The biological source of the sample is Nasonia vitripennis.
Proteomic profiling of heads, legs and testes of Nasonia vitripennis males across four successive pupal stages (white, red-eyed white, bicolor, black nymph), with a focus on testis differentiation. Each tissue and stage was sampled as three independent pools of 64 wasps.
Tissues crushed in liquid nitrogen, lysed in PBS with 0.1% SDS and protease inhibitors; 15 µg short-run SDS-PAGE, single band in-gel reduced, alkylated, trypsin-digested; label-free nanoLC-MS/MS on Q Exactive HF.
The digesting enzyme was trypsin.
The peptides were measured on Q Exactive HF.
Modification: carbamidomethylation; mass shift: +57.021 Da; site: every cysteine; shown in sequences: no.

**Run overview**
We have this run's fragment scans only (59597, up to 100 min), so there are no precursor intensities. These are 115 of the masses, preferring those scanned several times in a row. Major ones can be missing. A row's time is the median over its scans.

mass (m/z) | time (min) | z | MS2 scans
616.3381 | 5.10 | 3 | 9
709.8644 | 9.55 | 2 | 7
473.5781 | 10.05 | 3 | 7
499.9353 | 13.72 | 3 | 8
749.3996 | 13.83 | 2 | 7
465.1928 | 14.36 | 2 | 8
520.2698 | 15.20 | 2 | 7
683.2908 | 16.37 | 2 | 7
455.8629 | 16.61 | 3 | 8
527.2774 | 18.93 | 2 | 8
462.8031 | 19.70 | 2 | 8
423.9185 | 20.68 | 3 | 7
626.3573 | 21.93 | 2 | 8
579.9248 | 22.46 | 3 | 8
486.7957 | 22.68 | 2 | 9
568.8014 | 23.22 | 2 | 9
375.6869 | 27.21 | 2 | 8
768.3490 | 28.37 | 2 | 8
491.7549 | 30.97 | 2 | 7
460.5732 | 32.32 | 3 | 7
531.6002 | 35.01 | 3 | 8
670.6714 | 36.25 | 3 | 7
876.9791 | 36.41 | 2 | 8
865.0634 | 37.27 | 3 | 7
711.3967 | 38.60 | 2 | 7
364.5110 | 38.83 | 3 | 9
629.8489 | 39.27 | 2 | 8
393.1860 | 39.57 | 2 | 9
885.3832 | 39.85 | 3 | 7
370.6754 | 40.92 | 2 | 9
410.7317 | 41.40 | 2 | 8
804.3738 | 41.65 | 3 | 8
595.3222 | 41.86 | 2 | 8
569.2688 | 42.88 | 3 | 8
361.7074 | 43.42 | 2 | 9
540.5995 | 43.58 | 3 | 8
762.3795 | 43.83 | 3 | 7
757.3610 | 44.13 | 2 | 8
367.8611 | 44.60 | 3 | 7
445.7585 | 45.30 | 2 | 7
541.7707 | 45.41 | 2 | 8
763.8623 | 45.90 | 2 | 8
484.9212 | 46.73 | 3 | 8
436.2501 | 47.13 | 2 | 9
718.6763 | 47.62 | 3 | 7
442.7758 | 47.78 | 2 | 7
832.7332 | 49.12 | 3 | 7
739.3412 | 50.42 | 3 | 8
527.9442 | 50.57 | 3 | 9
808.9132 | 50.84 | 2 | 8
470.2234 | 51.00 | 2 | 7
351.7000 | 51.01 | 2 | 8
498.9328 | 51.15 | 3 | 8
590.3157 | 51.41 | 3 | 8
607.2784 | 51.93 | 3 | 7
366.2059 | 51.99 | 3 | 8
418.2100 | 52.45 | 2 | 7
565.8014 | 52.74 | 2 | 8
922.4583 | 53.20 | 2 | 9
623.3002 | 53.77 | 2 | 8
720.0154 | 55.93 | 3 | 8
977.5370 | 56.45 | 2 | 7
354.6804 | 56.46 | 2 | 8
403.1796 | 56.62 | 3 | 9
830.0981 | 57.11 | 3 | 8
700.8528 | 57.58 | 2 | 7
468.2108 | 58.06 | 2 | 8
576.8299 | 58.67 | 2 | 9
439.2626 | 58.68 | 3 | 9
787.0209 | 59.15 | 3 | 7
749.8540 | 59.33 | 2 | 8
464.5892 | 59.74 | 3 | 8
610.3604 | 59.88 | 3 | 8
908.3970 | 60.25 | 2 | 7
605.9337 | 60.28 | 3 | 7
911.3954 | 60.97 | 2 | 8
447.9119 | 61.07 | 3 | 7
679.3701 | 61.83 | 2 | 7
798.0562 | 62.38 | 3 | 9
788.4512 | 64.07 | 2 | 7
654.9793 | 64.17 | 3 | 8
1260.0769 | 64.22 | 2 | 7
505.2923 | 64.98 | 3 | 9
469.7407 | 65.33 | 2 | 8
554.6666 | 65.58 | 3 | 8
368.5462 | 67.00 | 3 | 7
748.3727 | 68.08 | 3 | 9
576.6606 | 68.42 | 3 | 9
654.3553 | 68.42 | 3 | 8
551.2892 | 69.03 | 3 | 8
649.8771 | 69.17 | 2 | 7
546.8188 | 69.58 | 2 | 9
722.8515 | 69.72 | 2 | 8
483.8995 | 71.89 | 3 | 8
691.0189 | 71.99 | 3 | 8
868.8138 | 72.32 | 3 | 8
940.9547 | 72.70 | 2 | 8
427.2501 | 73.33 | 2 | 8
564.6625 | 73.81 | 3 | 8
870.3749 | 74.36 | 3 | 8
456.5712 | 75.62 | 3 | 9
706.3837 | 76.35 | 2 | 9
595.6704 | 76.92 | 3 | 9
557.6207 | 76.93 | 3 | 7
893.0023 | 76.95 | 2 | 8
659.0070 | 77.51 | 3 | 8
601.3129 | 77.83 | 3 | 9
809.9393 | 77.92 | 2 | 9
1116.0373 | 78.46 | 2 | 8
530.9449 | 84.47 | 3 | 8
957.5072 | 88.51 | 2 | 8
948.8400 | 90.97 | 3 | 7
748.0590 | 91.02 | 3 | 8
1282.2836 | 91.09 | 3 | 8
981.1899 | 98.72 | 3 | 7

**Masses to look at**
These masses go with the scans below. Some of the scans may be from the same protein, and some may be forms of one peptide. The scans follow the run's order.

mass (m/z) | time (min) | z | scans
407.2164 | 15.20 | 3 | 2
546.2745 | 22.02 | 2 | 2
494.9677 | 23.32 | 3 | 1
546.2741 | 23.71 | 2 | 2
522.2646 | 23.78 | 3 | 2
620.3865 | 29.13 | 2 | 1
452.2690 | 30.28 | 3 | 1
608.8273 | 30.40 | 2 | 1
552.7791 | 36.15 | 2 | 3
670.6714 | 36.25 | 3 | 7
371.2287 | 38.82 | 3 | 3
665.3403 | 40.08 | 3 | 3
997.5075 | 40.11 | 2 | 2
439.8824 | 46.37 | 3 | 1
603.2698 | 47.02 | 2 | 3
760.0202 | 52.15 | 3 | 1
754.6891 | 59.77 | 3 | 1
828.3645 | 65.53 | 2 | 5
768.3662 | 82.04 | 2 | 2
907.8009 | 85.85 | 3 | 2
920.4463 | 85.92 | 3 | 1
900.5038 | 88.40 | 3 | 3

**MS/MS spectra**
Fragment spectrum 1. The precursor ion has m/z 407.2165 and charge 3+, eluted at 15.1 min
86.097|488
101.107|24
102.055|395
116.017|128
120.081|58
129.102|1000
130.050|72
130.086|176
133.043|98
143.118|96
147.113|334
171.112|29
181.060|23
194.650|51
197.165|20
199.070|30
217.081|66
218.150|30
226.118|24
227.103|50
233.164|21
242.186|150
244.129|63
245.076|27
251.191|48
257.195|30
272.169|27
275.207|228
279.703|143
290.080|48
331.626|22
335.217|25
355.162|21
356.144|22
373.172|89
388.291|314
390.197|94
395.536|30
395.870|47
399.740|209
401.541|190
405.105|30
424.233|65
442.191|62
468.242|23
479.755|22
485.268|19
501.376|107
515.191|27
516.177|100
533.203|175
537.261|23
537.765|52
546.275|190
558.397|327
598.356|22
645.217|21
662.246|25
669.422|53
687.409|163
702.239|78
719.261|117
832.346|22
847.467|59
Ranking:
1. KDECEGLLKK, 99%
Protein: Tr-type G domain-containing protein (A0A7M7G7I0)
Fragment assignments:
m/z 86.097: imm. L/I
m/z 101.107: a1
m/z 102.055: imm. E
m/z 129.102: y1-H2O
m/z 130.086: y1-NH3
m/z 133.043: imm. C(cam)
m/z 143.118: int GL-CO
m/z 147.113: y1
m/z 171.112: int GL
m/z 194.650: y3^2
m/z 217.081: int DE-CO
m/z 226.118: b2-H2O
m/z 227.103: b2-NH3
m/z 242.186: int LK
m/z 244.129: b2
m/z 245.076: int DE
m/z 251.191: y4^2
m/z 257.195: y2-H2O
m/z 275.207: y2
m/z 279.703: y5^2
m/z 290.080: int EC
m/z 331.626: b5^2
m/z 335.217: y6-H2O^2
m/z 355.162: b3-H2O
m/z 356.144: b3-NH3
m/z 373.172: b3
m/z 388.291: y3
m/z 401.541: parent-NH3^3
m/z 405.105: int DEC
m/z 479.755: y8-H2O^2
m/z 501.376: y4
m/z 515.191: b4-H2O
m/z 516.177: b4-NH3
m/z 533.203: b4
m/z 537.765: y9-NH3^2
m/z 546.275: y9^2
m/z 558.397: y5
m/z 645.217: b5-NH3
m/z 662.246: b5
m/z 702.239: b6-NH3
m/z 719.261: b6
m/z 832.346: b7
m/z 847.467: y7

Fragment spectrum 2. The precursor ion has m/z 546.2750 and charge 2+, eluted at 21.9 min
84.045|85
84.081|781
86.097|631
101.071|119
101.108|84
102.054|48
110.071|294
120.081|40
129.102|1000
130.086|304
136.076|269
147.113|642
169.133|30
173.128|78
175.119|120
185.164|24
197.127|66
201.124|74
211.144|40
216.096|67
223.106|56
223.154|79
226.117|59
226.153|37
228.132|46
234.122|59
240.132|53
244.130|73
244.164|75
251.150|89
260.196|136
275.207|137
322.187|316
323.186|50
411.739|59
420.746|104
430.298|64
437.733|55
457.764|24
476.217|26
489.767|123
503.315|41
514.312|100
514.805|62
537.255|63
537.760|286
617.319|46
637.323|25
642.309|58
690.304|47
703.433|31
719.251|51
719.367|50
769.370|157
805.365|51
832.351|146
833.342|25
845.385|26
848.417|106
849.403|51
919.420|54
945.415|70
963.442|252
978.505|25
Relative to scan 1, this peptide measures about 128.09 Da lighter. Recurring here: that scan's b2, b7 and y1. Shifted by that mass: that scan's y3 to 260.196 (y2 here), y5 to 430.298 (y4 here), y7 to 719.367 (y6 here).
Ranking:
1. KDECEGLLK, 99%
Protein: Tr-type G domain-containing protein (A0A7M7G7I0)
Fragment assignments:
m/z 84.045: imm. E-H2O
m/z 84.081: imm. K-NH3
m/z 86.097: imm. L/I
m/z 101.108: a1
m/z 102.054: imm. E
m/z 129.102: y1-H2O
m/z 130.086: y1-NH3
m/z 147.113: y1
m/z 226.117: b2-H2O
m/z 244.130: b2
m/z 260.196: y2
m/z 430.298: y4
m/z 537.760: parent-NH3^2
m/z 719.367: y6
m/z 832.351: b7
m/z 848.417: y7
m/z 963.442: y8

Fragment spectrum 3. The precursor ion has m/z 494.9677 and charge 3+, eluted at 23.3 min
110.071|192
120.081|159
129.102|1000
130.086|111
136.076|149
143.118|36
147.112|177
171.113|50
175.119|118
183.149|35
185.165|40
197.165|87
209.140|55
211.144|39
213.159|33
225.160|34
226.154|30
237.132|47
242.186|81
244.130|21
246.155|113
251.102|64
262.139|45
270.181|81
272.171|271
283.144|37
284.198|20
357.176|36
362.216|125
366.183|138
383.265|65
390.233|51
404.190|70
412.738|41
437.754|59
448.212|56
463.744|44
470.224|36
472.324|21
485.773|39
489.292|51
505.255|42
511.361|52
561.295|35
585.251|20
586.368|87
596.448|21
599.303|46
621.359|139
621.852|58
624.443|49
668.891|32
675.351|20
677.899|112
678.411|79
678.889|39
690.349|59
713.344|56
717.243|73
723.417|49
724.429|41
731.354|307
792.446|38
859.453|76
Ranking:
1. KLGIVLKPEDKDK, 99%
Protein: Tr-type G domain-containing protein (A0A7M7G7I0)
Fragment assignments:
m/z 129.102: y1-H2O
m/z 130.086: y1-NH3
m/z 147.112: y1
m/z 225.160: b2-NH3
m/z 242.186: b2
m/z 244.130: y2-H2O
m/z 262.139: y2
m/z 270.181: int GIV
m/z 284.198: int LGI
m/z 357.176: y6-H2O^2
m/z 366.183: y6^2
m/z 383.265: int LGIV
m/z 390.233: y3
m/z 470.224: int KPED
m/z 489.292: parent-NH3^3
m/z 505.255: y4
m/z 511.361: b5
m/z 585.251: int PEDKD
m/z 596.448: a6
m/z 621.359: y11^2
m/z 624.443: b6
m/z 668.891: b12^2
m/z 677.899: y12^2
m/z 713.344: y6-H2O
m/z 731.354: y6
m/z 859.453: y7

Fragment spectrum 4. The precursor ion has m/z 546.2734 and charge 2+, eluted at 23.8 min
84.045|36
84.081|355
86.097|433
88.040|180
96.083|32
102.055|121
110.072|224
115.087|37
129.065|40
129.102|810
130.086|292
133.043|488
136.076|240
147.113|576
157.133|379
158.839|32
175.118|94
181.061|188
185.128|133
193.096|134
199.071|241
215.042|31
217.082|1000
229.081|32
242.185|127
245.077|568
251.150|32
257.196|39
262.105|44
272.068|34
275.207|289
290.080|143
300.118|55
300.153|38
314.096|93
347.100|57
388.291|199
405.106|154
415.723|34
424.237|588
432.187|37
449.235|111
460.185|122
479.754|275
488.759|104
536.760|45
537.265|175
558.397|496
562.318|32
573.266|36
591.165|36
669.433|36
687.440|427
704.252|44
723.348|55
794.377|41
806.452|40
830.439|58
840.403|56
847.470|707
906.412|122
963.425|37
Compared with scan 1, the neutral mass is about 128.10 Da lighter. Recurring here: that scan's y1, y2, y3, y5 and y7. Moved by the same mass: scan 1's b3 to 245.077 (b2 here), b4 to 405.106 (b3 here), b6 to 591.165 (b5 here), b7 to 704.252 (b6 here).
Ranking:
1. DECEGLLKK, 99%
Protein: Tr-type G domain-containing protein (A0A7M7G7I0)
Fragment assignments:
m/z 84.045: imm. E-H2O
m/z 84.081: imm. K-NH3
m/z 86.097: imm. L/I
m/z 88.040: a1
m/z 102.055: imm. E
m/z 129.102: y1-H2O
m/z 130.086: y1-NH3
m/z 133.043: imm. C(cam)
m/z 147.113: y1
m/z 217.082: a2
m/z 242.185: int LK
m/z 245.077: b2
m/z 257.196: y2-H2O
m/z 272.068: int EC-H2O
m/z 275.207: y2
m/z 290.080: int EC
m/z 300.153: int EGL
m/z 347.100: int CEG
m/z 388.291: y3
m/z 405.106: b3
m/z 415.723: y7-NH3^2
m/z 424.237: y7^2
m/z 460.185: int CEGL
m/z 479.754: y8-H2O^2
m/z 488.759: y8^2
m/z 537.265: parent-H2O^2
m/z 558.397: y5
m/z 591.165: b5
m/z 669.433: y6-H2O
m/z 687.440: y6
m/z 704.252: b6
m/z 830.439: y7-NH3
m/z 847.470: y7

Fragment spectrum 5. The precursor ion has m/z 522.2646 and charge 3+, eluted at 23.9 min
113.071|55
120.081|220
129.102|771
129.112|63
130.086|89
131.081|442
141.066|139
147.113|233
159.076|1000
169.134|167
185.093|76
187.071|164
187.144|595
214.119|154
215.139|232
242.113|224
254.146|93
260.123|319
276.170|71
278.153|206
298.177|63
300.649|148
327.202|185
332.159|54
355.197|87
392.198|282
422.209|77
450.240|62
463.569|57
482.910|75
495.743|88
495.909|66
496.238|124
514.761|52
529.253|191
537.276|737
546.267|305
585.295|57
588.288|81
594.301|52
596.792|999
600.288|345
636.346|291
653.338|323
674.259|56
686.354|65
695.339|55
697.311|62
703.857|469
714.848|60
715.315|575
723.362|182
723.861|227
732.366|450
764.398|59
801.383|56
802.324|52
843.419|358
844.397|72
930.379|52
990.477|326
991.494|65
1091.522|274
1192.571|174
Ranking:
1. TGTITTFKDAHNMK, 99%
Protein: Tr-type G domain-containing protein (A0A7M7G7I0)
Fragment assignments:
m/z 120.081: imm. F
m/z 129.102: y1-H2O
m/z 130.086: y1-NH3
m/z 131.081: a2
m/z 141.066: b2-H2O
m/z 147.113: y1
m/z 159.076: b2
m/z 187.144: int TI-CO
m/z 215.139: int TI
m/z 242.113: b3-H2O
m/z 260.123: b3
m/z 276.170: int FK
m/z 278.153: y2
m/z 300.649: y5^2
m/z 355.197: b4-H2O
m/z 392.198: y3
m/z 422.209: y7^2
m/z 495.743: y8^2
m/z 529.253: y4
m/z 546.267: y9^2
m/z 596.792: y10^2
m/z 600.288: y5
m/z 653.338: y11^2
m/z 695.339: y12-NH3^2
m/z 697.311: y6-H2O
m/z 703.857: y12^2
m/z 715.315: y6
m/z 723.362: y13-H2O^2
m/z 723.861: y13-NH3^2
m/z 732.366: y13^2
m/z 843.419: y7
m/z 990.477: y8
m/z 1091.522: y9
m/z 1192.571: y10
Probable second peptide in the scan: GEDKDEQQVSQFR (3+, m/z 522.58): b2 187.071, y4 537.276, y5 636.346, b6 674.259, y6 764.398, b7 802.324, b8 930.379

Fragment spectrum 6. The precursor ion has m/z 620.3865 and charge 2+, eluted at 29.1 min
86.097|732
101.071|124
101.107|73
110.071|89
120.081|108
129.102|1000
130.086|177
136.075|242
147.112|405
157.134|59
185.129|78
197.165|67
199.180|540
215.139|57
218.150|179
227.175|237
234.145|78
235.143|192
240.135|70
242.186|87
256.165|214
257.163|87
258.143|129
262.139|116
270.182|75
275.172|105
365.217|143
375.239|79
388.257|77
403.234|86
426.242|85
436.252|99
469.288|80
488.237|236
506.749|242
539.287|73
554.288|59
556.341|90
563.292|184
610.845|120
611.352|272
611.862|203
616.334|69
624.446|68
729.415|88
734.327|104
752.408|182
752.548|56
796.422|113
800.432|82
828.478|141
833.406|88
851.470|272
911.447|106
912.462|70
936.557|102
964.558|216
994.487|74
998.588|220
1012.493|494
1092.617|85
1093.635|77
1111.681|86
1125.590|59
Relative to scan 3, the neutral mass is about 243.12 Da lighter. Shared peaks include scan 3's b2, b6, y1 and y2. Shifted by that mass, divided by the ion's charge: that scan's y6 to 488.237 (y4 here), y7 to 616.334 (y5 here), y12^2 to 556.341 (y10^2 here).
Ranking:
1. KLGIVLKPEDK, 99%
Protein: Tr-type G domain-containing protein (A0A7M7G7I0)
Fragment assignments:
m/z 86.097: imm. L/I
m/z 101.107: a1
m/z 129.102: y1-H2O
m/z 130.086: y1-NH3
m/z 147.112: y1
m/z 242.186: b2
m/z 262.139: y2
m/z 270.182: int GIV
m/z 365.217: y6^2
m/z 488.237: y4
m/z 556.341: y10^2
m/z 611.862: parent-NH3^2
m/z 616.334: y5
m/z 624.446: b6
m/z 729.415: y6
m/z 752.548: b7
m/z 828.478: y7
m/z 998.588: y9
m/z 1111.681: y10
Probable second peptide in the scan: QRLAPGEVLQK (2+, m/z 619.86): y2 275.172, y3 388.257, b4 469.288, b7 752.408, b8 851.470, b9 964.558, b10 1092.617

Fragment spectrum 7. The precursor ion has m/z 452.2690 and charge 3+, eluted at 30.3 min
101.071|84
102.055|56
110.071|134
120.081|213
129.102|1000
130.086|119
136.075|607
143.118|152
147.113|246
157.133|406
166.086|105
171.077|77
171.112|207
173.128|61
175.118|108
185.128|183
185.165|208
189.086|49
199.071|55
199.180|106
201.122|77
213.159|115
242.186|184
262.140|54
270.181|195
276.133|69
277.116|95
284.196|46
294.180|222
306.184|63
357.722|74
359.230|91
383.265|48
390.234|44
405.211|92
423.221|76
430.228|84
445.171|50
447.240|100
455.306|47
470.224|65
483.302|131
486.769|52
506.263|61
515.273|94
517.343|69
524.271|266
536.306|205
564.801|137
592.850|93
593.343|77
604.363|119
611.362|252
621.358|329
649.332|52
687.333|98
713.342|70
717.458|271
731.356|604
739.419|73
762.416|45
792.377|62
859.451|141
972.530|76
Relative to scan 3, the neutral mass is about 128.10 Da lighter. Shared peaks include that scan's y1, y2, y3, y6, y7 and y11^2. Shifted by that mass: that scan's b5 to 383.265 (b4 here).
Ranking:
1. LGIVLKPEDKDK, 99%
Protein: Tr-type G domain-containing protein (A0A7M7G7I0)
Fragment assignments:
m/z 102.055: imm. E
m/z 129.102: y1-H2O
m/z 130.086: y1-NH3
m/z 143.118: a2
m/z 147.113: y1
m/z 171.112: b2
m/z 262.140: y2
m/z 270.181: int GIV
m/z 284.196: b3
m/z 383.265: b4
m/z 390.234: y3
m/z 430.228: y7^2
m/z 470.224: int KPED
m/z 486.769: y8^2
m/z 536.306: y9^2
m/z 592.850: y10^2
m/z 621.358: y11^2
m/z 713.342: y6-H2O
m/z 731.356: y6
m/z 859.451: y7
m/z 972.530: y8

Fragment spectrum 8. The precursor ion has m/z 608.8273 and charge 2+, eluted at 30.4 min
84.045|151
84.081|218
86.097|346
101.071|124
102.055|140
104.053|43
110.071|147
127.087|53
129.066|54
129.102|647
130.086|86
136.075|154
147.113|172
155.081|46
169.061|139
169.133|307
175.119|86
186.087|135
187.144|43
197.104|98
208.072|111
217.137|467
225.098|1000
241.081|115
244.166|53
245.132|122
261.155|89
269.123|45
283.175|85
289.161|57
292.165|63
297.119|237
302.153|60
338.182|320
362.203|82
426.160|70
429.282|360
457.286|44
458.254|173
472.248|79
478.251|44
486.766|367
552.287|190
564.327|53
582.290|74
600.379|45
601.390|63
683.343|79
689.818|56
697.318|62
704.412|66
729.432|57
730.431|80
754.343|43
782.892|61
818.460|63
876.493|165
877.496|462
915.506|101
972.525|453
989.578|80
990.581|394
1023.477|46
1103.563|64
Ranking:
1. IMGPNFQPGKK, 99%
Protein: Tr-type G domain-containing protein (A0A7M7G7I0)
Fragment assignments:
m/z 84.045: imm. Q-NH3
m/z 84.081: imm. K-NH3
m/z 86.097: imm. L/I
m/z 101.071: imm. Q
m/z 104.053: imm. M
m/z 129.102: y1-H2O
m/z 130.086: y1-NH3
m/z 147.113: y1
m/z 217.137: a2
m/z 245.132: b2
m/z 269.123: int GPN
m/z 283.175: int PGK
m/z 302.153: b3
m/z 429.282: y4
m/z 458.254: y8^2
m/z 478.251: y9-NH3^2
m/z 486.766: y9^2
m/z 552.287: y10^2
m/z 704.412: y6
m/z 915.506: y8
m/z 972.525: y9
m/z 1103.563: y10
Probable second peptide in the scan: SHIFESLRPK (2+, m/z 607.34): b2 225.098, y2 244.166, b3 338.182, y5 600.379, y7 876.493, y8 989.578

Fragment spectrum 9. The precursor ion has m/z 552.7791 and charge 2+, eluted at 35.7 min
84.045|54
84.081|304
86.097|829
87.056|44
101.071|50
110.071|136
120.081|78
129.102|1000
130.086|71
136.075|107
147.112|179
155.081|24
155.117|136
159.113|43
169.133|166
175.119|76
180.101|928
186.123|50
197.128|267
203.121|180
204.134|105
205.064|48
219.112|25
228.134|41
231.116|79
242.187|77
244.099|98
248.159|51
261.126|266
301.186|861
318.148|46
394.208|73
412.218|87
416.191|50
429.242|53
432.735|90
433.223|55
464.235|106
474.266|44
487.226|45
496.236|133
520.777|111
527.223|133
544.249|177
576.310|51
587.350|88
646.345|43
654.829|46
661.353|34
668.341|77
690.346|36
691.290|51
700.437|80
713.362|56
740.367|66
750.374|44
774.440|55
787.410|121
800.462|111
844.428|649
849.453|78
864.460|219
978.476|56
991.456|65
Relative to scan 8, the neutral mass is about 112.10 Da lighter. The peaks in common include that scan's y1. Shifted by that mass, divided by the ion's charge: scan 8's y10 to 991.456 (y9 here), y10^2 to 496.236 (y9^2 here).
Ranking:
1. IM[+15.9949]GPNFQPGK, 99%
Protein: Tr-type G domain-containing protein (A0A7M7G7I0)
Fragment assignments:
m/z 84.045: imm. Q-NH3
m/z 84.081: imm. K-NH3
m/z 86.097: imm. L/I
m/z 87.056: imm. N
m/z 101.071: imm. Q
m/z 120.081: imm. F
m/z 129.102: y1-H2O
m/z 130.086: y1-NH3
m/z 147.112: y1
m/z 186.123: y2-H2O
m/z 197.128: b2-CH4SO
m/z 204.134: y2
m/z 261.126: b2
m/z 301.186: y3
m/z 318.148: b3
m/z 394.208: y7^2
m/z 412.218: y4-NH3
m/z 416.191: int GPNF
m/z 429.242: y4
m/z 464.235: y9-CH4SO^2
m/z 487.226: int PNFQ
m/z 496.236: y9^2
m/z 520.777: parent-CH4SO^2
m/z 576.310: y5
m/z 690.346: y6
m/z 740.367: b7-CH4SO
m/z 787.410: y7
m/z 844.428: y8
m/z 991.456: y9

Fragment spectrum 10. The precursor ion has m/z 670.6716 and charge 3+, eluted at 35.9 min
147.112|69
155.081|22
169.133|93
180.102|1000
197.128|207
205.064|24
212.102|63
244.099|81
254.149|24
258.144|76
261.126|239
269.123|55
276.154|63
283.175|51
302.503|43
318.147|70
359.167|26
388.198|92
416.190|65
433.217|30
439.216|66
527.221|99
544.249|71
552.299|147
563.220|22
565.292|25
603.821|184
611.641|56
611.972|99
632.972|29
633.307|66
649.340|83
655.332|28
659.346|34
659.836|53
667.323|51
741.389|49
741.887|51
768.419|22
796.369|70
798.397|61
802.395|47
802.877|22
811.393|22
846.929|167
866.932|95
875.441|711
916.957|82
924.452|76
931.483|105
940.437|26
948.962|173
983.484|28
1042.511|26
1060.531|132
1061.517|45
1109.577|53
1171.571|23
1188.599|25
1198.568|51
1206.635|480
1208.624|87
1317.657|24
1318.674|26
Against scan 9, this peptide measures about 905.45 Da heavier. The peaks in common include that scan's b2, b3 and y1. Shifted by that mass, divided by the ion's charge: scan 9's y2 to 1109.577 (y9 here), y3 to 1206.635 (y10 here), y7^2 to 846.929 (y14^2 here), y9^2 to 948.962 (y16^2 here).
Ranking:
1. IM[+15.9949]GPNFQPGKKEDLYEK, 99%
Protein: Tr-type G domain-containing protein (A0A7M7G7I0)
Fragment assignments:
m/z 147.112: y1
m/z 155.081: int GP
m/z 197.128: b2-CH4SO
m/z 205.064: int M[+15.9949]G
m/z 212.102: int PN
m/z 254.149: b3-CH4SO
m/z 258.144: y2-H2O
m/z 261.126: b2
m/z 269.123: int GPN
m/z 276.154: y2
m/z 283.175: int PGK
m/z 318.147: b3
m/z 359.167: int PNF
m/z 416.190: int GPNF
m/z 439.216: y3
m/z 552.299: y4
m/z 603.821: y10^2
m/z 632.972: y16^3
m/z 649.340: parent-CH4SO^3
m/z 659.346: y11-NH3^2
m/z 667.323: y5
m/z 741.389: y12^2
m/z 741.887: y12^2+i
m/z 796.369: y6
m/z 798.397: y13^2
m/z 846.929: y14^2
m/z 866.932: y15-NH3^2
m/z 875.441: y15^2
m/z 916.957: y16-CH4SO^2
m/z 924.452: y7
m/z 940.437: b9-H2O
m/z 948.962: y16^2
m/z 1109.577: y9
m/z 1206.635: y10
m/z 1317.657: y11-NH3

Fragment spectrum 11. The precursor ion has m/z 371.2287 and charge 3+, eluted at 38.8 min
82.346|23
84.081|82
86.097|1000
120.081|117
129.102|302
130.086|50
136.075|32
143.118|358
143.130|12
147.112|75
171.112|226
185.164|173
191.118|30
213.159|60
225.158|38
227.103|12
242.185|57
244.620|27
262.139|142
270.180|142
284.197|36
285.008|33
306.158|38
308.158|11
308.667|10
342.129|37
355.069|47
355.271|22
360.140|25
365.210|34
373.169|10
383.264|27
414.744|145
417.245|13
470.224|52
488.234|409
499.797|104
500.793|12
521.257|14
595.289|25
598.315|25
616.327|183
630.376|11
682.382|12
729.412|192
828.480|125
Compared with scan 6, the neutral mass is about 128.09 Da lighter. Shared peaks include that scan's y1, y2, y4, y5, y6, y6^2 and y7.
Ranking:
1. LGIVLKPEDK, 99%
Protein: Tr-type G domain-containing protein (A0A7M7G7I0)
Fragment assignments:
m/z 84.081: imm. K-NH3
m/z 86.097: imm. L/I
m/z 129.102: y1-H2O
m/z 130.086: y1-NH3
m/z 143.118: a2
m/z 147.112: y1
m/z 171.112: b2
m/z 185.164: int IV-CO
m/z 213.159: int IV
m/z 227.103: int PE
m/z 242.185: int LK
m/z 244.620: y4^2
m/z 262.139: y2
m/z 270.180: int GIV
m/z 284.197: b3
m/z 308.667: y5^2
m/z 342.129: int PED
m/z 355.271: a4
m/z 365.210: y6^2
m/z 373.169: y3-H2O
m/z 383.264: b4
m/z 414.744: y7^2
m/z 470.224: y4-H2O
m/z 488.234: y4
m/z 499.797: y9^2
m/z 598.315: y5-H2O
m/z 616.327: y5
m/z 729.412: y6
m/z 828.480: y7

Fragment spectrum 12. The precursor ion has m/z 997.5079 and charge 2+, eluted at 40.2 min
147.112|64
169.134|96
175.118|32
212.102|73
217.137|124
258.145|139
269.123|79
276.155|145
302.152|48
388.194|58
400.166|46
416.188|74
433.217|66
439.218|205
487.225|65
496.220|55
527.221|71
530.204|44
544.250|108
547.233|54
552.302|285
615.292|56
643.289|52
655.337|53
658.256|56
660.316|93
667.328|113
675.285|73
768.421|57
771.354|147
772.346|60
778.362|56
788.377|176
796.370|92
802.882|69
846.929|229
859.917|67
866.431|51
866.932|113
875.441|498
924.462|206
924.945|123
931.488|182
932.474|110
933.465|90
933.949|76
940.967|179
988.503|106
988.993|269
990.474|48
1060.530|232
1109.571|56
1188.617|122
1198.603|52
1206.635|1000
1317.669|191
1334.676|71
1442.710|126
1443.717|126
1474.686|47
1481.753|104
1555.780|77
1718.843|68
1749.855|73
Against scan 10, the neutral mass is about 15.99 Da lighter. Shared peaks include that scan's y4, y5, y6, y7, y9, y10, y14^2 and y15^2. Moved by the same mass, divided by the ion's charge: that scan's b3 to 302.152, y16^2 to 940.967.
Ranking:
1. IMGPNFQPGKKEDLYEK, 99%
Protein: Tr-type G domain-containing protein (A0A7M7G7I0)
Fragment assignments:
m/z 147.112: y1
m/z 212.102: int PN
m/z 217.137: a2
m/z 258.145: y2-H2O
m/z 269.123: int GPN
m/z 276.155: y2
m/z 302.152: b3
m/z 400.166: int MGPN
m/z 416.188: int GPNF
m/z 439.218: y3
m/z 487.225: int PNFQ
m/z 496.220: b5-NH3
m/z 552.302: y4
m/z 643.289: b6-NH3
m/z 655.337: b12-H2O^2
m/z 660.316: b6
m/z 667.328: y5
m/z 771.354: b7-NH3
m/z 778.362: y6-H2O
m/z 788.377: b7
m/z 796.370: y6
m/z 846.929: y14^2
m/z 859.917: b15^2
m/z 866.431: y15-H2O^2
m/z 866.932: y15-NH3^2
m/z 875.441: y15^2
m/z 924.462: y7
m/z 940.967: y16^2
m/z 988.503: parent-H2O^2
m/z 988.993: parent-NH3^2
m/z 1109.571: y9
m/z 1188.617: y10-H2O
m/z 1206.635: y10
m/z 1317.669: y11-NH3
m/z 1334.676: y11
m/z 1442.710: b13
m/z 1443.717: b13+i
m/z 1481.753: y12
m/z 1555.780: b14
m/z 1718.843: b15
m/z 1749.855: y15

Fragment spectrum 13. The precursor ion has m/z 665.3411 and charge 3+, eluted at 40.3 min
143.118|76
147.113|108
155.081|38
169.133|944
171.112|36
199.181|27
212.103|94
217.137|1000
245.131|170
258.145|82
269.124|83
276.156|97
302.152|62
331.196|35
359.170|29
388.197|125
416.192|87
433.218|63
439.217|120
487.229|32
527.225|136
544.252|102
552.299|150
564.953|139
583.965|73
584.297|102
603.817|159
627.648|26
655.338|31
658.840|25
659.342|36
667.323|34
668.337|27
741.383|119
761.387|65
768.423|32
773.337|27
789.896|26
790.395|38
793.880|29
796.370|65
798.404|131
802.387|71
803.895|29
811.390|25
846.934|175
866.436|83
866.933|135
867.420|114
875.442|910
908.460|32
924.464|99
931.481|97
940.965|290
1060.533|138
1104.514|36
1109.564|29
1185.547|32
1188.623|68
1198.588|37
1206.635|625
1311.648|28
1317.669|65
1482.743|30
Same neutral mass as scan 12, at another charge and at about the same time. The peaks in common include scan 12's y4, y5, y6, y7, y10, y14^2, y15^2 and y16^2.
Ranking:
1. IMGPNFQPGKKEDLYEK, 99%
Protein: Tr-type G domain-containing protein (A0A7M7G7I0)
Fragment assignments:
m/z 147.113: y1
m/z 155.081: int GP
m/z 212.103: int PN
m/z 217.137: a2
m/z 245.131: b2
m/z 258.145: y2-H2O
m/z 269.124: int GPN
m/z 276.156: y2
m/z 302.152: b3
m/z 359.170: int PNF
m/z 416.192: int GPNF
m/z 439.217: y3
m/z 487.229: int PNFQ
m/z 552.299: y4
m/z 564.953: y14^3
m/z 583.965: y15^3
m/z 584.297: y15^3+i
m/z 603.817: y10^2
m/z 627.648: y16^3
m/z 655.338: b12-H2O^2
m/z 658.840: y11-H2O^2
m/z 659.342: parent-H2O^3
m/z 667.323: y5
m/z 741.383: y12^2
m/z 789.896: y13-NH3^2
m/z 790.395: y13-NH3^2+i
m/z 796.370: y6
m/z 798.404: y13^2
m/z 846.934: y14^2
m/z 866.436: y15-H2O^2
m/z 866.933: y15-NH3^2
m/z 867.420: b8-H2O
m/z 875.442: y15^2
m/z 924.464: y7
m/z 940.965: y16^2
m/z 1188.623: y10-H2O
m/z 1206.635: y10
m/z 1317.669: y11-NH3

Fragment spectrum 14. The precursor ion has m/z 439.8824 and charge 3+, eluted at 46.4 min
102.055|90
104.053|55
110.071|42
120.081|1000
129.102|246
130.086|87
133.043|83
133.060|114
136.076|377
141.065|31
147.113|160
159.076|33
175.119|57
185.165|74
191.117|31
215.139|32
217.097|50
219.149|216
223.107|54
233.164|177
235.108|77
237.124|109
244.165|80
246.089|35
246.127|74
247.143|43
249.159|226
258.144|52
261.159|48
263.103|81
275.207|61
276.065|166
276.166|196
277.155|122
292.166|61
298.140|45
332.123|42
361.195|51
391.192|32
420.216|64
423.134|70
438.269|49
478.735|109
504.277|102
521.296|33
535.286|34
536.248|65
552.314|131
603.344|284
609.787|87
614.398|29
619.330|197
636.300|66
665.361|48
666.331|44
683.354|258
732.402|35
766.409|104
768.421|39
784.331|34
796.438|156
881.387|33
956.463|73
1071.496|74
Ranking:
1. VFDCIMNYKK, 99%
Protein: Tr-type G domain-containing protein (A0A7M7G7I0)
Fragment assignments:
m/z 104.053: imm. M
m/z 120.081: imm. F
m/z 129.102: y1-H2O
m/z 130.086: y1-NH3
m/z 133.043: imm. C(cam)
m/z 136.076: imm. Y
m/z 147.113: y1
m/z 219.149: a2
m/z 235.108: int FD-CO
m/z 246.089: int MN
m/z 247.143: b2
m/z 263.103: int FD
m/z 275.207: y2
m/z 276.065: int DC
m/z 292.166: int YK
m/z 423.134: int FDC
m/z 438.269: y3
m/z 478.735: y7^2
m/z 535.286: y4-NH3
m/z 536.248: y8^2
m/z 552.314: y4
m/z 609.787: y9^2
m/z 666.331: y5-NH3
m/z 683.354: y5
m/z 796.438: y6
m/z 956.463: y7
m/z 1071.496: y8

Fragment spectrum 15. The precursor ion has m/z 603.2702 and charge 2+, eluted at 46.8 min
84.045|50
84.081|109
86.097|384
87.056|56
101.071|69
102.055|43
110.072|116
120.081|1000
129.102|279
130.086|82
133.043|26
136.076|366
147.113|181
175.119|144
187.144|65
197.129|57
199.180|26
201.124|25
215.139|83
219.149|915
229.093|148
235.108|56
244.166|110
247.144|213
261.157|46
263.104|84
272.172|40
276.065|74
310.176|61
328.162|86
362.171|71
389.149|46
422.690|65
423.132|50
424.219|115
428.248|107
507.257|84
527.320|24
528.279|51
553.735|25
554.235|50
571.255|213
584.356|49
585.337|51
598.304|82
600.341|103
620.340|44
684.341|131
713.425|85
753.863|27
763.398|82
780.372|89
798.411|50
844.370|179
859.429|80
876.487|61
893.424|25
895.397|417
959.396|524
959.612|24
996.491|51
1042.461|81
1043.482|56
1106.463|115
Against scan 14, this peptide measures about 112.10 Da lighter. Shared peaks include that scan's b2 and y1. Moved by the same mass, divided by the ion's charge: that scan's y5 to 571.255 (y4 here), y6 to 684.341 (y5 here), y7 to 844.370 (y6 here), y7^2 to 422.690 (y6^2 here), y8 to 959.396 (y7 here).
Ranking:
1. VFDCIM[+15.9949]NYK, 99%
Protein: Tr-type G domain-containing protein (A0A7M7G7I0)
Fragment assignments:
m/z 84.081: imm. K-NH3
m/z 86.097: imm. L/I
m/z 87.056: imm. N
m/z 120.081: imm. F
m/z 129.102: y1-H2O
m/z 130.086: y1-NH3
m/z 133.043: imm. C(cam)
m/z 136.076: imm. Y
m/z 147.113: y1
m/z 219.149: a2
m/z 235.108: int FD-CO
m/z 247.144: b2
m/z 263.104: int FD
m/z 276.065: int DC
m/z 310.176: y2
m/z 362.171: b3
m/z 389.149: int DCI
m/z 422.690: y6^2
m/z 423.132: int FDC
m/z 424.219: y3
m/z 507.257: y4-CH4SO
m/z 553.735: y8^2
m/z 571.255: y4
m/z 620.340: y5-CH4SO
m/z 684.341: y5
m/z 780.372: y6-CH4SO
m/z 844.370: y6
m/z 895.397: y7-CH4SO
m/z 959.396: y7
m/z 1042.461: y8-CH4SO
m/z 1106.463: y8

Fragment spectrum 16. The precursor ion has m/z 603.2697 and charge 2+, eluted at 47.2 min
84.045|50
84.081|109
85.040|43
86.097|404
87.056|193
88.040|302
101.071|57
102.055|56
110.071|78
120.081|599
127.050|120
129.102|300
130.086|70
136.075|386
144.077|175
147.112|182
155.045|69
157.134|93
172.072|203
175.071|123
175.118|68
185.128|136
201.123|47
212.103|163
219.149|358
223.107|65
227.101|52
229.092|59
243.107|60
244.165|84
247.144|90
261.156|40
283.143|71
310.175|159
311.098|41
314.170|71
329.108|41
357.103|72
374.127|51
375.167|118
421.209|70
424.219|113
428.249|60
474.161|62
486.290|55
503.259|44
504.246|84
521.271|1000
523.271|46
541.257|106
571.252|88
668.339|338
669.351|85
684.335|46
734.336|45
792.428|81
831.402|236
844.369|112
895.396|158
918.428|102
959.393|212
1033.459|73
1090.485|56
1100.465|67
The same precursor as scan 15 and at about the same time. The peaks in common include that scan's b2, y1, y2, y3, y4, y5, y6 and y7.
Ranking:
1. VFDCIM[+15.9949]NYK, 99%
Protein: Tr-type G domain-containing protein (A0A7M7G7I0)
Fragment assignments:
m/z 84.081: imm. K-NH3
m/z 86.097: imm. L/I
m/z 87.056: imm. N
m/z 88.040: imm. D
m/z 120.081: imm. F
m/z 129.102: y1-H2O
m/z 130.086: y1-NH3
m/z 136.075: imm. Y
m/z 147.112: y1
m/z 219.149: a2
m/z 247.144: b2
m/z 310.175: y2
m/z 375.167: int IM[+15.9949]N
m/z 424.219: y3
m/z 571.252: y4
m/z 684.335: y5
m/z 844.369: y6
m/z 895.396: y7-CH4SO
m/z 959.393: y7

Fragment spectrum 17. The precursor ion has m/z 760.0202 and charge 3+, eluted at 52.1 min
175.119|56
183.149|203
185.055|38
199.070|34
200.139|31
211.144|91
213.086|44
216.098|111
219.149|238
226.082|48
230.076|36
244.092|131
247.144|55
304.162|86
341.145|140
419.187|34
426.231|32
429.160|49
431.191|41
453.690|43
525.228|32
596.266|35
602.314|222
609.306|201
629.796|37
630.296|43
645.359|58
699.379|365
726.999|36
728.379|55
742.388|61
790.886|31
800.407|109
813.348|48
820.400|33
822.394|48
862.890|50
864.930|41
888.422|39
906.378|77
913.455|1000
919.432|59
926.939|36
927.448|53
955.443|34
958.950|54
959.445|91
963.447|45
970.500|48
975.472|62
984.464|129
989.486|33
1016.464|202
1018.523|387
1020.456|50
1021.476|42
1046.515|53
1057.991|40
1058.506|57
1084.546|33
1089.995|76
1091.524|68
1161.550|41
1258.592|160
Relative to scan 15, this peptide measures about 1072.51 Da heavier. Shared peaks include that scan's b2. Shifted by that mass, divided by the ion's charge: that scan's y6^2 to 958.950 (y15^2 here), y8^2 to 1089.995 (y17^2 here).
Ranking:
1. VFDCIM[+15.9949]NYKKDECEGLLK, 90%
Protein: Tr-type G domain-containing protein (A0A7M7G7I0)
Fragment assignments:
m/z 219.149: a2
m/z 247.144: b2
m/z 726.999: y17^3
m/z 822.394: y13^2
m/z 958.950: y15^2
m/z 959.445: y15^2+i
m/z 963.447: y8
m/z 984.464: y16-CH4SO^2
m/z 1016.464: y16^2
m/z 1057.991: y17-CH4SO^2
m/z 1089.995: y17^2
Probable second peptide in the scan: GSSVHYQM[+15.9949]IPDASNELIDER (3+, m/z 759.69): y1 175.119, y2 304.162, y3 419.187, y5 645.359, b8 906.378, y8 975.472, y9 1046.515, y11 1258.592

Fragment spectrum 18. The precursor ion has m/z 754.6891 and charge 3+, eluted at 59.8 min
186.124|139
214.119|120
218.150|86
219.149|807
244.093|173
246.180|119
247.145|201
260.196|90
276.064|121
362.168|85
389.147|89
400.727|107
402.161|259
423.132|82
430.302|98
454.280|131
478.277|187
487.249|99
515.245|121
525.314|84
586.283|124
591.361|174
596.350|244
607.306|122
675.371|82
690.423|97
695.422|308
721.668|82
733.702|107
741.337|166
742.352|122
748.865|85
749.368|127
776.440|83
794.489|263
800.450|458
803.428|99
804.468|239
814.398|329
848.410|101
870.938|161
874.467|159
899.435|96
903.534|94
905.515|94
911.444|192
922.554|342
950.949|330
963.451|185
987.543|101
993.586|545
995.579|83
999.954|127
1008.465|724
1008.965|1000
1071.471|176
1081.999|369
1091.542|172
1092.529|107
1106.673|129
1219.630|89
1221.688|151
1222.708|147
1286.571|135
Relative to scan 17, this peptide measures about 15.99 Da lighter. Shared peaks include that scan's b2 and y8. Moved by the same mass, divided by the ion's charge: scan 17's y13^2 to 814.398, y15^2 to 950.949, y16^2 to 1008.465, y17^2 to 1081.999, y17^3 to 721.668.
Ranking:
1. VFDCIMNYKKDECEGLLK, 99%
Protein: Tr-type G domain-containing protein (A0A7M7G7I0)
Fragment assignments:
m/z 219.149: a2
m/z 247.145: b2
m/z 260.196: y2
m/z 362.168: b3
m/z 389.147: int DCI
m/z 423.132: int FDC
m/z 430.302: y4
m/z 721.668: y17^3
m/z 748.865: y12^2
m/z 749.368: y12^2+i
m/z 814.398: y13^2
m/z 848.410: y7
m/z 870.938: y14^2
m/z 950.949: y15^2
m/z 963.451: y8
m/z 999.954: y16-NH3^2
m/z 1008.465: y16^2
m/z 1008.965: y16^2+i
m/z 1081.999: y17^2
m/z 1091.542: y9
m/z 1219.630: y10
Probable second peptide in the scan: SAQDLAQVVAAHVAK (2+, m/z 754.42): y2 218.150, b4 402.161, y4 454.280, b5 515.245, y5 525.314, b6 586.283, y6 596.350, y7 695.422, y8 794.489, y10 993.586, y11 1106.673, y12 1221.688

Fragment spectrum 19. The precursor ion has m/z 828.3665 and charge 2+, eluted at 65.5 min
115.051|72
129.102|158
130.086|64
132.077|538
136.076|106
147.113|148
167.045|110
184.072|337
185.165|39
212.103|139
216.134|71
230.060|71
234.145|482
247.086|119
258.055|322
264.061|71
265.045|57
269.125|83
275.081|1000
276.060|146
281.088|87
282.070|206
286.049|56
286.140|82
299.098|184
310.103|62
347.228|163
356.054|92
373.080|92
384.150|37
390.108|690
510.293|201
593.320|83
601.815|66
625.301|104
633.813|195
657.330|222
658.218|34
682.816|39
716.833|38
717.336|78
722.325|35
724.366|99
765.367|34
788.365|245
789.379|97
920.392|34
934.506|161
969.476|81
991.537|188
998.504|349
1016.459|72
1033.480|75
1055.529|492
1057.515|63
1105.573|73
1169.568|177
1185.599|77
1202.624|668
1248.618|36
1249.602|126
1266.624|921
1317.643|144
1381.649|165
Ranking:
1. NCDPNGPLMM[+15.9949]YISK, 98%
Protein: Tr-type G domain-containing protein (A0A7M7G7I0)
Fragment assignments:
m/z 129.102: y1-H2O
m/z 130.086: y1-NH3
m/z 136.076: imm. Y
m/z 147.113: y1
m/z 212.103: int PN
m/z 216.134: y2-H2O
m/z 234.145: y2
m/z 247.086: a2
m/z 258.055: b2-NH3
m/z 269.125: int PNG
m/z 275.081: b2
m/z 347.228: y3
m/z 373.080: b3-NH3
m/z 384.150: int DPNG
m/z 390.108: b3
m/z 510.293: y4
m/z 601.815: y11-CH4SO^2
m/z 625.301: y11-NH3^2
m/z 633.813: y11^2
m/z 657.330: y5
m/z 658.218: b6
m/z 682.816: y12-NH3^2
m/z 724.366: y6-CH4SO
m/z 765.367: int PLMM[+15.9949]YI
m/z 788.365: y6
m/z 934.506: y8-CH4SO
m/z 998.504: y8
m/z 1055.529: y9
m/z 1105.573: y10-CH4SO
m/z 1169.568: y10
m/z 1202.624: y11-CH4SO
m/z 1248.618: y11-H2O
m/z 1249.602: y11-NH3
m/z 1266.624: y11
m/z 1317.643: y12-CH4SO
m/z 1381.649: y12

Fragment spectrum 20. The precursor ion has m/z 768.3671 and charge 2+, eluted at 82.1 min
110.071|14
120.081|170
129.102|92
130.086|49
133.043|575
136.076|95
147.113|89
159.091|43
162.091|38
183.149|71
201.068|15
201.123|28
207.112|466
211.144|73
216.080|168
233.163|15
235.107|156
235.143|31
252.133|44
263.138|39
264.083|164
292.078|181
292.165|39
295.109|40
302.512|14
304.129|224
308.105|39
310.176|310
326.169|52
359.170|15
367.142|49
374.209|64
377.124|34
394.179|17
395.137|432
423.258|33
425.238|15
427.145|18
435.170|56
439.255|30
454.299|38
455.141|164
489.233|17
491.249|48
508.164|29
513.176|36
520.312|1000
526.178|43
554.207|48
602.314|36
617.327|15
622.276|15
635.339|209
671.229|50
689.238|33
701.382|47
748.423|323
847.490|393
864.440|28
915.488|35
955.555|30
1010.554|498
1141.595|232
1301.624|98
Ranking:
1. SFCMYVLDPIYK, 99%
Protein: Tr-type G domain-containing protein (A0A7M7G7I0)
Fragment assignments:
m/z 120.081: imm. F
m/z 129.102: y1-H2O
m/z 130.086: y1-NH3
m/z 133.043: imm. C(cam)
m/z 136.076: imm. Y
m/z 147.113: y1
m/z 183.149: int PI-CO
m/z 207.112: a2
m/z 211.144: int PI
m/z 235.107: b2
m/z 235.143: int YV-CO
m/z 263.138: int YV
m/z 264.083: int CM-CO
m/z 292.078: int CM
m/z 292.165: y2-H2O
m/z 295.109: int MY
m/z 308.105: int FC
m/z 310.176: y2
m/z 326.169: int LDP
m/z 367.142: a3
m/z 374.209: int PIY
m/z 377.124: b3-H2O
m/z 394.179: int MYV
m/z 395.137: b3
m/z 423.258: y3
m/z 425.238: int VLDP
m/z 439.255: int LDPI
m/z 455.141: int CMY
m/z 489.233: int DPIY
m/z 491.249: int YVLD
m/z 508.164: b4-H2O
m/z 520.312: y4
m/z 526.178: b4
m/z 554.207: int CMYV
m/z 617.327: y5-H2O
m/z 635.339: y5
m/z 671.229: b5-H2O
m/z 689.238: b5
m/z 748.423: y6
m/z 847.490: y7
m/z 1010.554: y8
m/z 1141.595: y9
m/z 1301.624: y10

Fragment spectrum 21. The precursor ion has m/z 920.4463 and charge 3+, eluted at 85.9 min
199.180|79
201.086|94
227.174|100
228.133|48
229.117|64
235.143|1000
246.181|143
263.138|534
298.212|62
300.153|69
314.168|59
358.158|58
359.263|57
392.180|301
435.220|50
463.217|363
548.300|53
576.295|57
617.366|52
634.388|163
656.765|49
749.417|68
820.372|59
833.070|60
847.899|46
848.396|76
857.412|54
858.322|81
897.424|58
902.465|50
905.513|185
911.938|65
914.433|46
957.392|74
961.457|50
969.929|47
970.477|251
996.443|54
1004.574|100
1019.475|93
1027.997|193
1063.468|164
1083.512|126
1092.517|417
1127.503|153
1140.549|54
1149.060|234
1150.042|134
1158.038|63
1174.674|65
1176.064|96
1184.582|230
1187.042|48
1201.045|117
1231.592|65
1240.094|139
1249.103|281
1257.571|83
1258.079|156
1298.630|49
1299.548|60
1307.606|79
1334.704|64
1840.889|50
Ranking:
1. YVEAIEDVPSGNICGLVGVDQFLVK with a calcium ion in place of two protons (+37.947 Da) (unlocalised), 90%
Protein: Tr-type G domain-containing protein (A0A7M7G7I0)
Fragment assignments:
m/z 201.086: int EA
m/z 228.133: int NI
m/z 229.117: int VE
m/z 235.143: a2
m/z 246.181: y2
m/z 263.138: b2
m/z 300.153: int VEA
m/z 314.168: int EAI
m/z 359.263: y3
m/z 392.180: b3
m/z 435.220: a4
m/z 463.217: b4
m/z 576.295: b5
m/z 617.366: y5-NH3
m/z 634.388: y5
m/z 749.417: y6
m/z 833.070: y23^3
m/z 858.322: b7
m/z 905.513: y8
m/z 914.433: parent-H2O^3
m/z 957.392: b8
m/z 1004.574: y9
m/z 1019.475: y19-NH3^2
m/z 1027.997: y19^2
m/z 1083.512: y20-H2O^2
m/z 1092.517: y20^2
m/z 1140.549: y21-NH3^2
m/z 1149.060: y21^2
m/z 1174.674: y11
m/z 1176.064: y22-NH3^2
m/z 1184.582: y22^2
m/z 1240.094: y23-H2O^2
m/z 1249.103: y23^2
m/z 1298.630: y24^2
m/z 1334.704: y12

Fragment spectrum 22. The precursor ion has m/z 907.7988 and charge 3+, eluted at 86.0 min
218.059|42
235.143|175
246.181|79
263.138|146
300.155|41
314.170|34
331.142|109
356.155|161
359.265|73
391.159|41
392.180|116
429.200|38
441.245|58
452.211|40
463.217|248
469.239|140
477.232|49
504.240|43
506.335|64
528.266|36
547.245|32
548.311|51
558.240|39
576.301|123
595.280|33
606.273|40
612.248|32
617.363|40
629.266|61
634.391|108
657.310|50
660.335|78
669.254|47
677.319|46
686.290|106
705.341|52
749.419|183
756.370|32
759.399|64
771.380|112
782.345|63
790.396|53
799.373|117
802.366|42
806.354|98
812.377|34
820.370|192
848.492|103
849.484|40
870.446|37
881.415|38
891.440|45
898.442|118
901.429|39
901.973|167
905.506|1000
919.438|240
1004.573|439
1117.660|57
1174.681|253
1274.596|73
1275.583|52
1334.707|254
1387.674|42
Relative to scan 21, this peptide measures about 37.94 Da lighter. The peaks in common include that scan's y2, y3, y5, y6, y8, y9, y11 and y12. Shifted by that mass: that scan's b7 to 820.370, b8 to 919.438.
Ranking:
1. YVEAIEDVPSGNICGLVGVDQFLVK, 99%
Protein: Tr-type G domain-containing protein (A0A7M7G7I0)
Fragment assignments:
m/z 218.059: int CG
m/z 235.143: a2
m/z 246.181: y2
m/z 263.138: b2
m/z 300.155: int VEA
m/z 314.170: int EAI
m/z 331.142: int ICG
m/z 356.155: int PSGN
m/z 359.265: y3
m/z 391.159: int DQF
m/z 392.180: b3
m/z 429.200: int AIED
m/z 463.217: b4
m/z 469.239: int PSGNI
m/z 504.240: int DQFL
m/z 506.335: y4
m/z 576.301: b5
m/z 617.363: y5-NH3
m/z 629.266: int PSGNIC
m/z 634.391: y5
m/z 705.341: b6
m/z 749.419: y6
m/z 802.366: b7-H2O
m/z 820.370: b7
m/z 848.492: y7
m/z 891.440: a8
m/z 901.429: b8-H2O
m/z 901.973: y17^2
m/z 905.506: y8
m/z 919.438: b8
m/z 1004.573: y9
m/z 1117.660: y10
m/z 1174.681: y11
m/z 1274.596: b12
m/z 1334.707: y12
m/z 1387.674: b13

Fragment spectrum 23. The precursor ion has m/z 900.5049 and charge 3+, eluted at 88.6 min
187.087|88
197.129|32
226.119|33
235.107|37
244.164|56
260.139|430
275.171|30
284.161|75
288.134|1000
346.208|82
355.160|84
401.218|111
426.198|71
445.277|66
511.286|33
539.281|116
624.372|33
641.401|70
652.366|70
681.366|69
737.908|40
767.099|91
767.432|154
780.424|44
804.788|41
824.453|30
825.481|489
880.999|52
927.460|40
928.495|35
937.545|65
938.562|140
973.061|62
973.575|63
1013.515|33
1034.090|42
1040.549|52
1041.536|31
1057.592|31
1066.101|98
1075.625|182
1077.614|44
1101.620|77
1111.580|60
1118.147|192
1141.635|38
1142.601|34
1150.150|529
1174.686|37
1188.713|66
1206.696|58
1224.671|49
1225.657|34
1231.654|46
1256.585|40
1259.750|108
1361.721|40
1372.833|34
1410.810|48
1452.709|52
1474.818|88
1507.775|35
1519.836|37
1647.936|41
Ranking:
1. TWLPAGEALLQM[+15.9949]IAIHLPSPVVAQK, 99%
Protein: Tr-type G domain-containing protein (A0A7M7G7I0)
Fragment assignments:
m/z 197.129: int PV
m/z 226.119: int PAG
m/z 260.139: a2
m/z 275.171: y2
m/z 284.161: int SPV
m/z 288.134: b2
m/z 346.208: y3
m/z 355.160: int PAGE
m/z 401.218: b3
m/z 426.198: int PAGEA
m/z 445.277: y4
m/z 539.281: int PAGEAL
m/z 624.372: y6-NH3
m/z 641.401: y6
m/z 767.099: y22^3
m/z 767.432: y22^3+i
m/z 824.453: y15^2
m/z 825.481: y8
m/z 880.999: y16^2
m/z 937.545: y17^2
m/z 938.562: y9
m/z 973.061: y18^2
m/z 1057.592: y20-NH3^2
m/z 1066.101: y20^2
m/z 1075.625: y10
m/z 1101.620: y21^2
m/z 1118.147: y22-CH4SO^2
m/z 1141.635: y22-NH3^2
m/z 1150.150: y22^2
m/z 1174.686: y23-CH4SO^2
m/z 1188.713: y11
m/z 1206.696: y23^2
m/z 1259.750: y12
m/z 1372.833: y13
m/z 1647.936: y15

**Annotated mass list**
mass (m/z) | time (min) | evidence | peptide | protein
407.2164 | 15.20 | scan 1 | KDECEGLLKK | Tr-type G domain-containing protein (A0A7M7G7I0)
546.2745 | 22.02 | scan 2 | KDECEGLLK | Tr-type G domain-containing protein (A0A7M7G7I0)
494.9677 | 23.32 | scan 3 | KLGIVLKPEDKDK | Tr-type G domain-containing protein (A0A7M7G7I0)
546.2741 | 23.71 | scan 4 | DECEGLLKK | Tr-type G domain-containing protein (A0A7M7G7I0)
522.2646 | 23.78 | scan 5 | TGTITTFKDAHNMK | Tr-type G domain-containing protein (A0A7M7G7I0)
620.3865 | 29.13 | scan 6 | KLGIVLKPEDK | Tr-type G domain-containing protein (A0A7M7G7I0)
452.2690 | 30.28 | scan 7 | LGIVLKPEDKDK | Tr-type G domain-containing protein (A0A7M7G7I0)
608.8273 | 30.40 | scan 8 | IMGPNFQPGKK | Tr-type G domain-containing protein (A0A7M7G7I0)
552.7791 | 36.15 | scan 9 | IM[+15.9949]GPNFQPGK | Tr-type G domain-containing protein (A0A7M7G7I0)
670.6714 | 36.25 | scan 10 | IM[+15.9949]GPNFQPGKKEDLYEK | Tr-type G domain-containing protein (A0A7M7G7I0)
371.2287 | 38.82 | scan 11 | LGIVLKPEDK | Tr-type G domain-containing protein (A0A7M7G7I0)
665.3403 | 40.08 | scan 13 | IMGPNFQPGKKEDLYEK | Tr-type G domain-containing protein (A0A7M7G7I0)
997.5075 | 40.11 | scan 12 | IMGPNFQPGKKEDLYEK | Tr-type G domain-containing protein (A0A7M7G7I0)
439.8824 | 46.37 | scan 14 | VFDCIMNYKK | Tr-type G domain-containing protein (A0A7M7G7I0)
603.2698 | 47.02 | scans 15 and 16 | VFDCIM[+15.9949]NYK | Tr-type G domain-containing protein (A0A7M7G7I0)
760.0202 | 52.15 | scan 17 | VFDCIM[+15.9949]NYKKDECEGLLK | Tr-type G domain-containing protein (A0A7M7G7I0)
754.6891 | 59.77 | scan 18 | VFDCIMNYKKDECEGLLK | Tr-type G domain-containing protein (A0A7M7G7I0)
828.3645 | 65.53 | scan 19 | NCDPNGPLMM[+15.9949]YISK | Tr-type G domain-containing protein (A0A7M7G7I0)
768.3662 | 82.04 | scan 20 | SFCMYVLDPIYK | Tr-type G domain-containing protein (A0A7M7G7I0)
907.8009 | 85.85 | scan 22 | YVEAIEDVPSGNICGLVGVDQFLVK | Tr-type G domain-containing protein (A0A7M7G7I0)
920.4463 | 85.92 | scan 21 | YVEAIEDVPSGNICGLVGVDQFLVK + a calcium ion in place of two protons (+37.947 Da) (site open) | Tr-type G domain-containing protein (A0A7M7G7I0)
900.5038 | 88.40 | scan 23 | TWLPAGEALLQM[+15.9949]IAIHLPSPVVAQK | Tr-type G domain-containing protein (A0A7M7G7I0)

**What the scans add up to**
- Scans 1, 2, 3, 4, 5, 6, 7, 8, 9, 10, 11, 12, 13, 14, 15, 16, 17, 18, 19, 20, 21, 22 and 23: 18 peptides of Tr-type G domain-containing protein (A0A7M7G7I0). These scans cover residues 274-316, 328-352, 373-386, 415-431 and 443-481 of its 844 residues.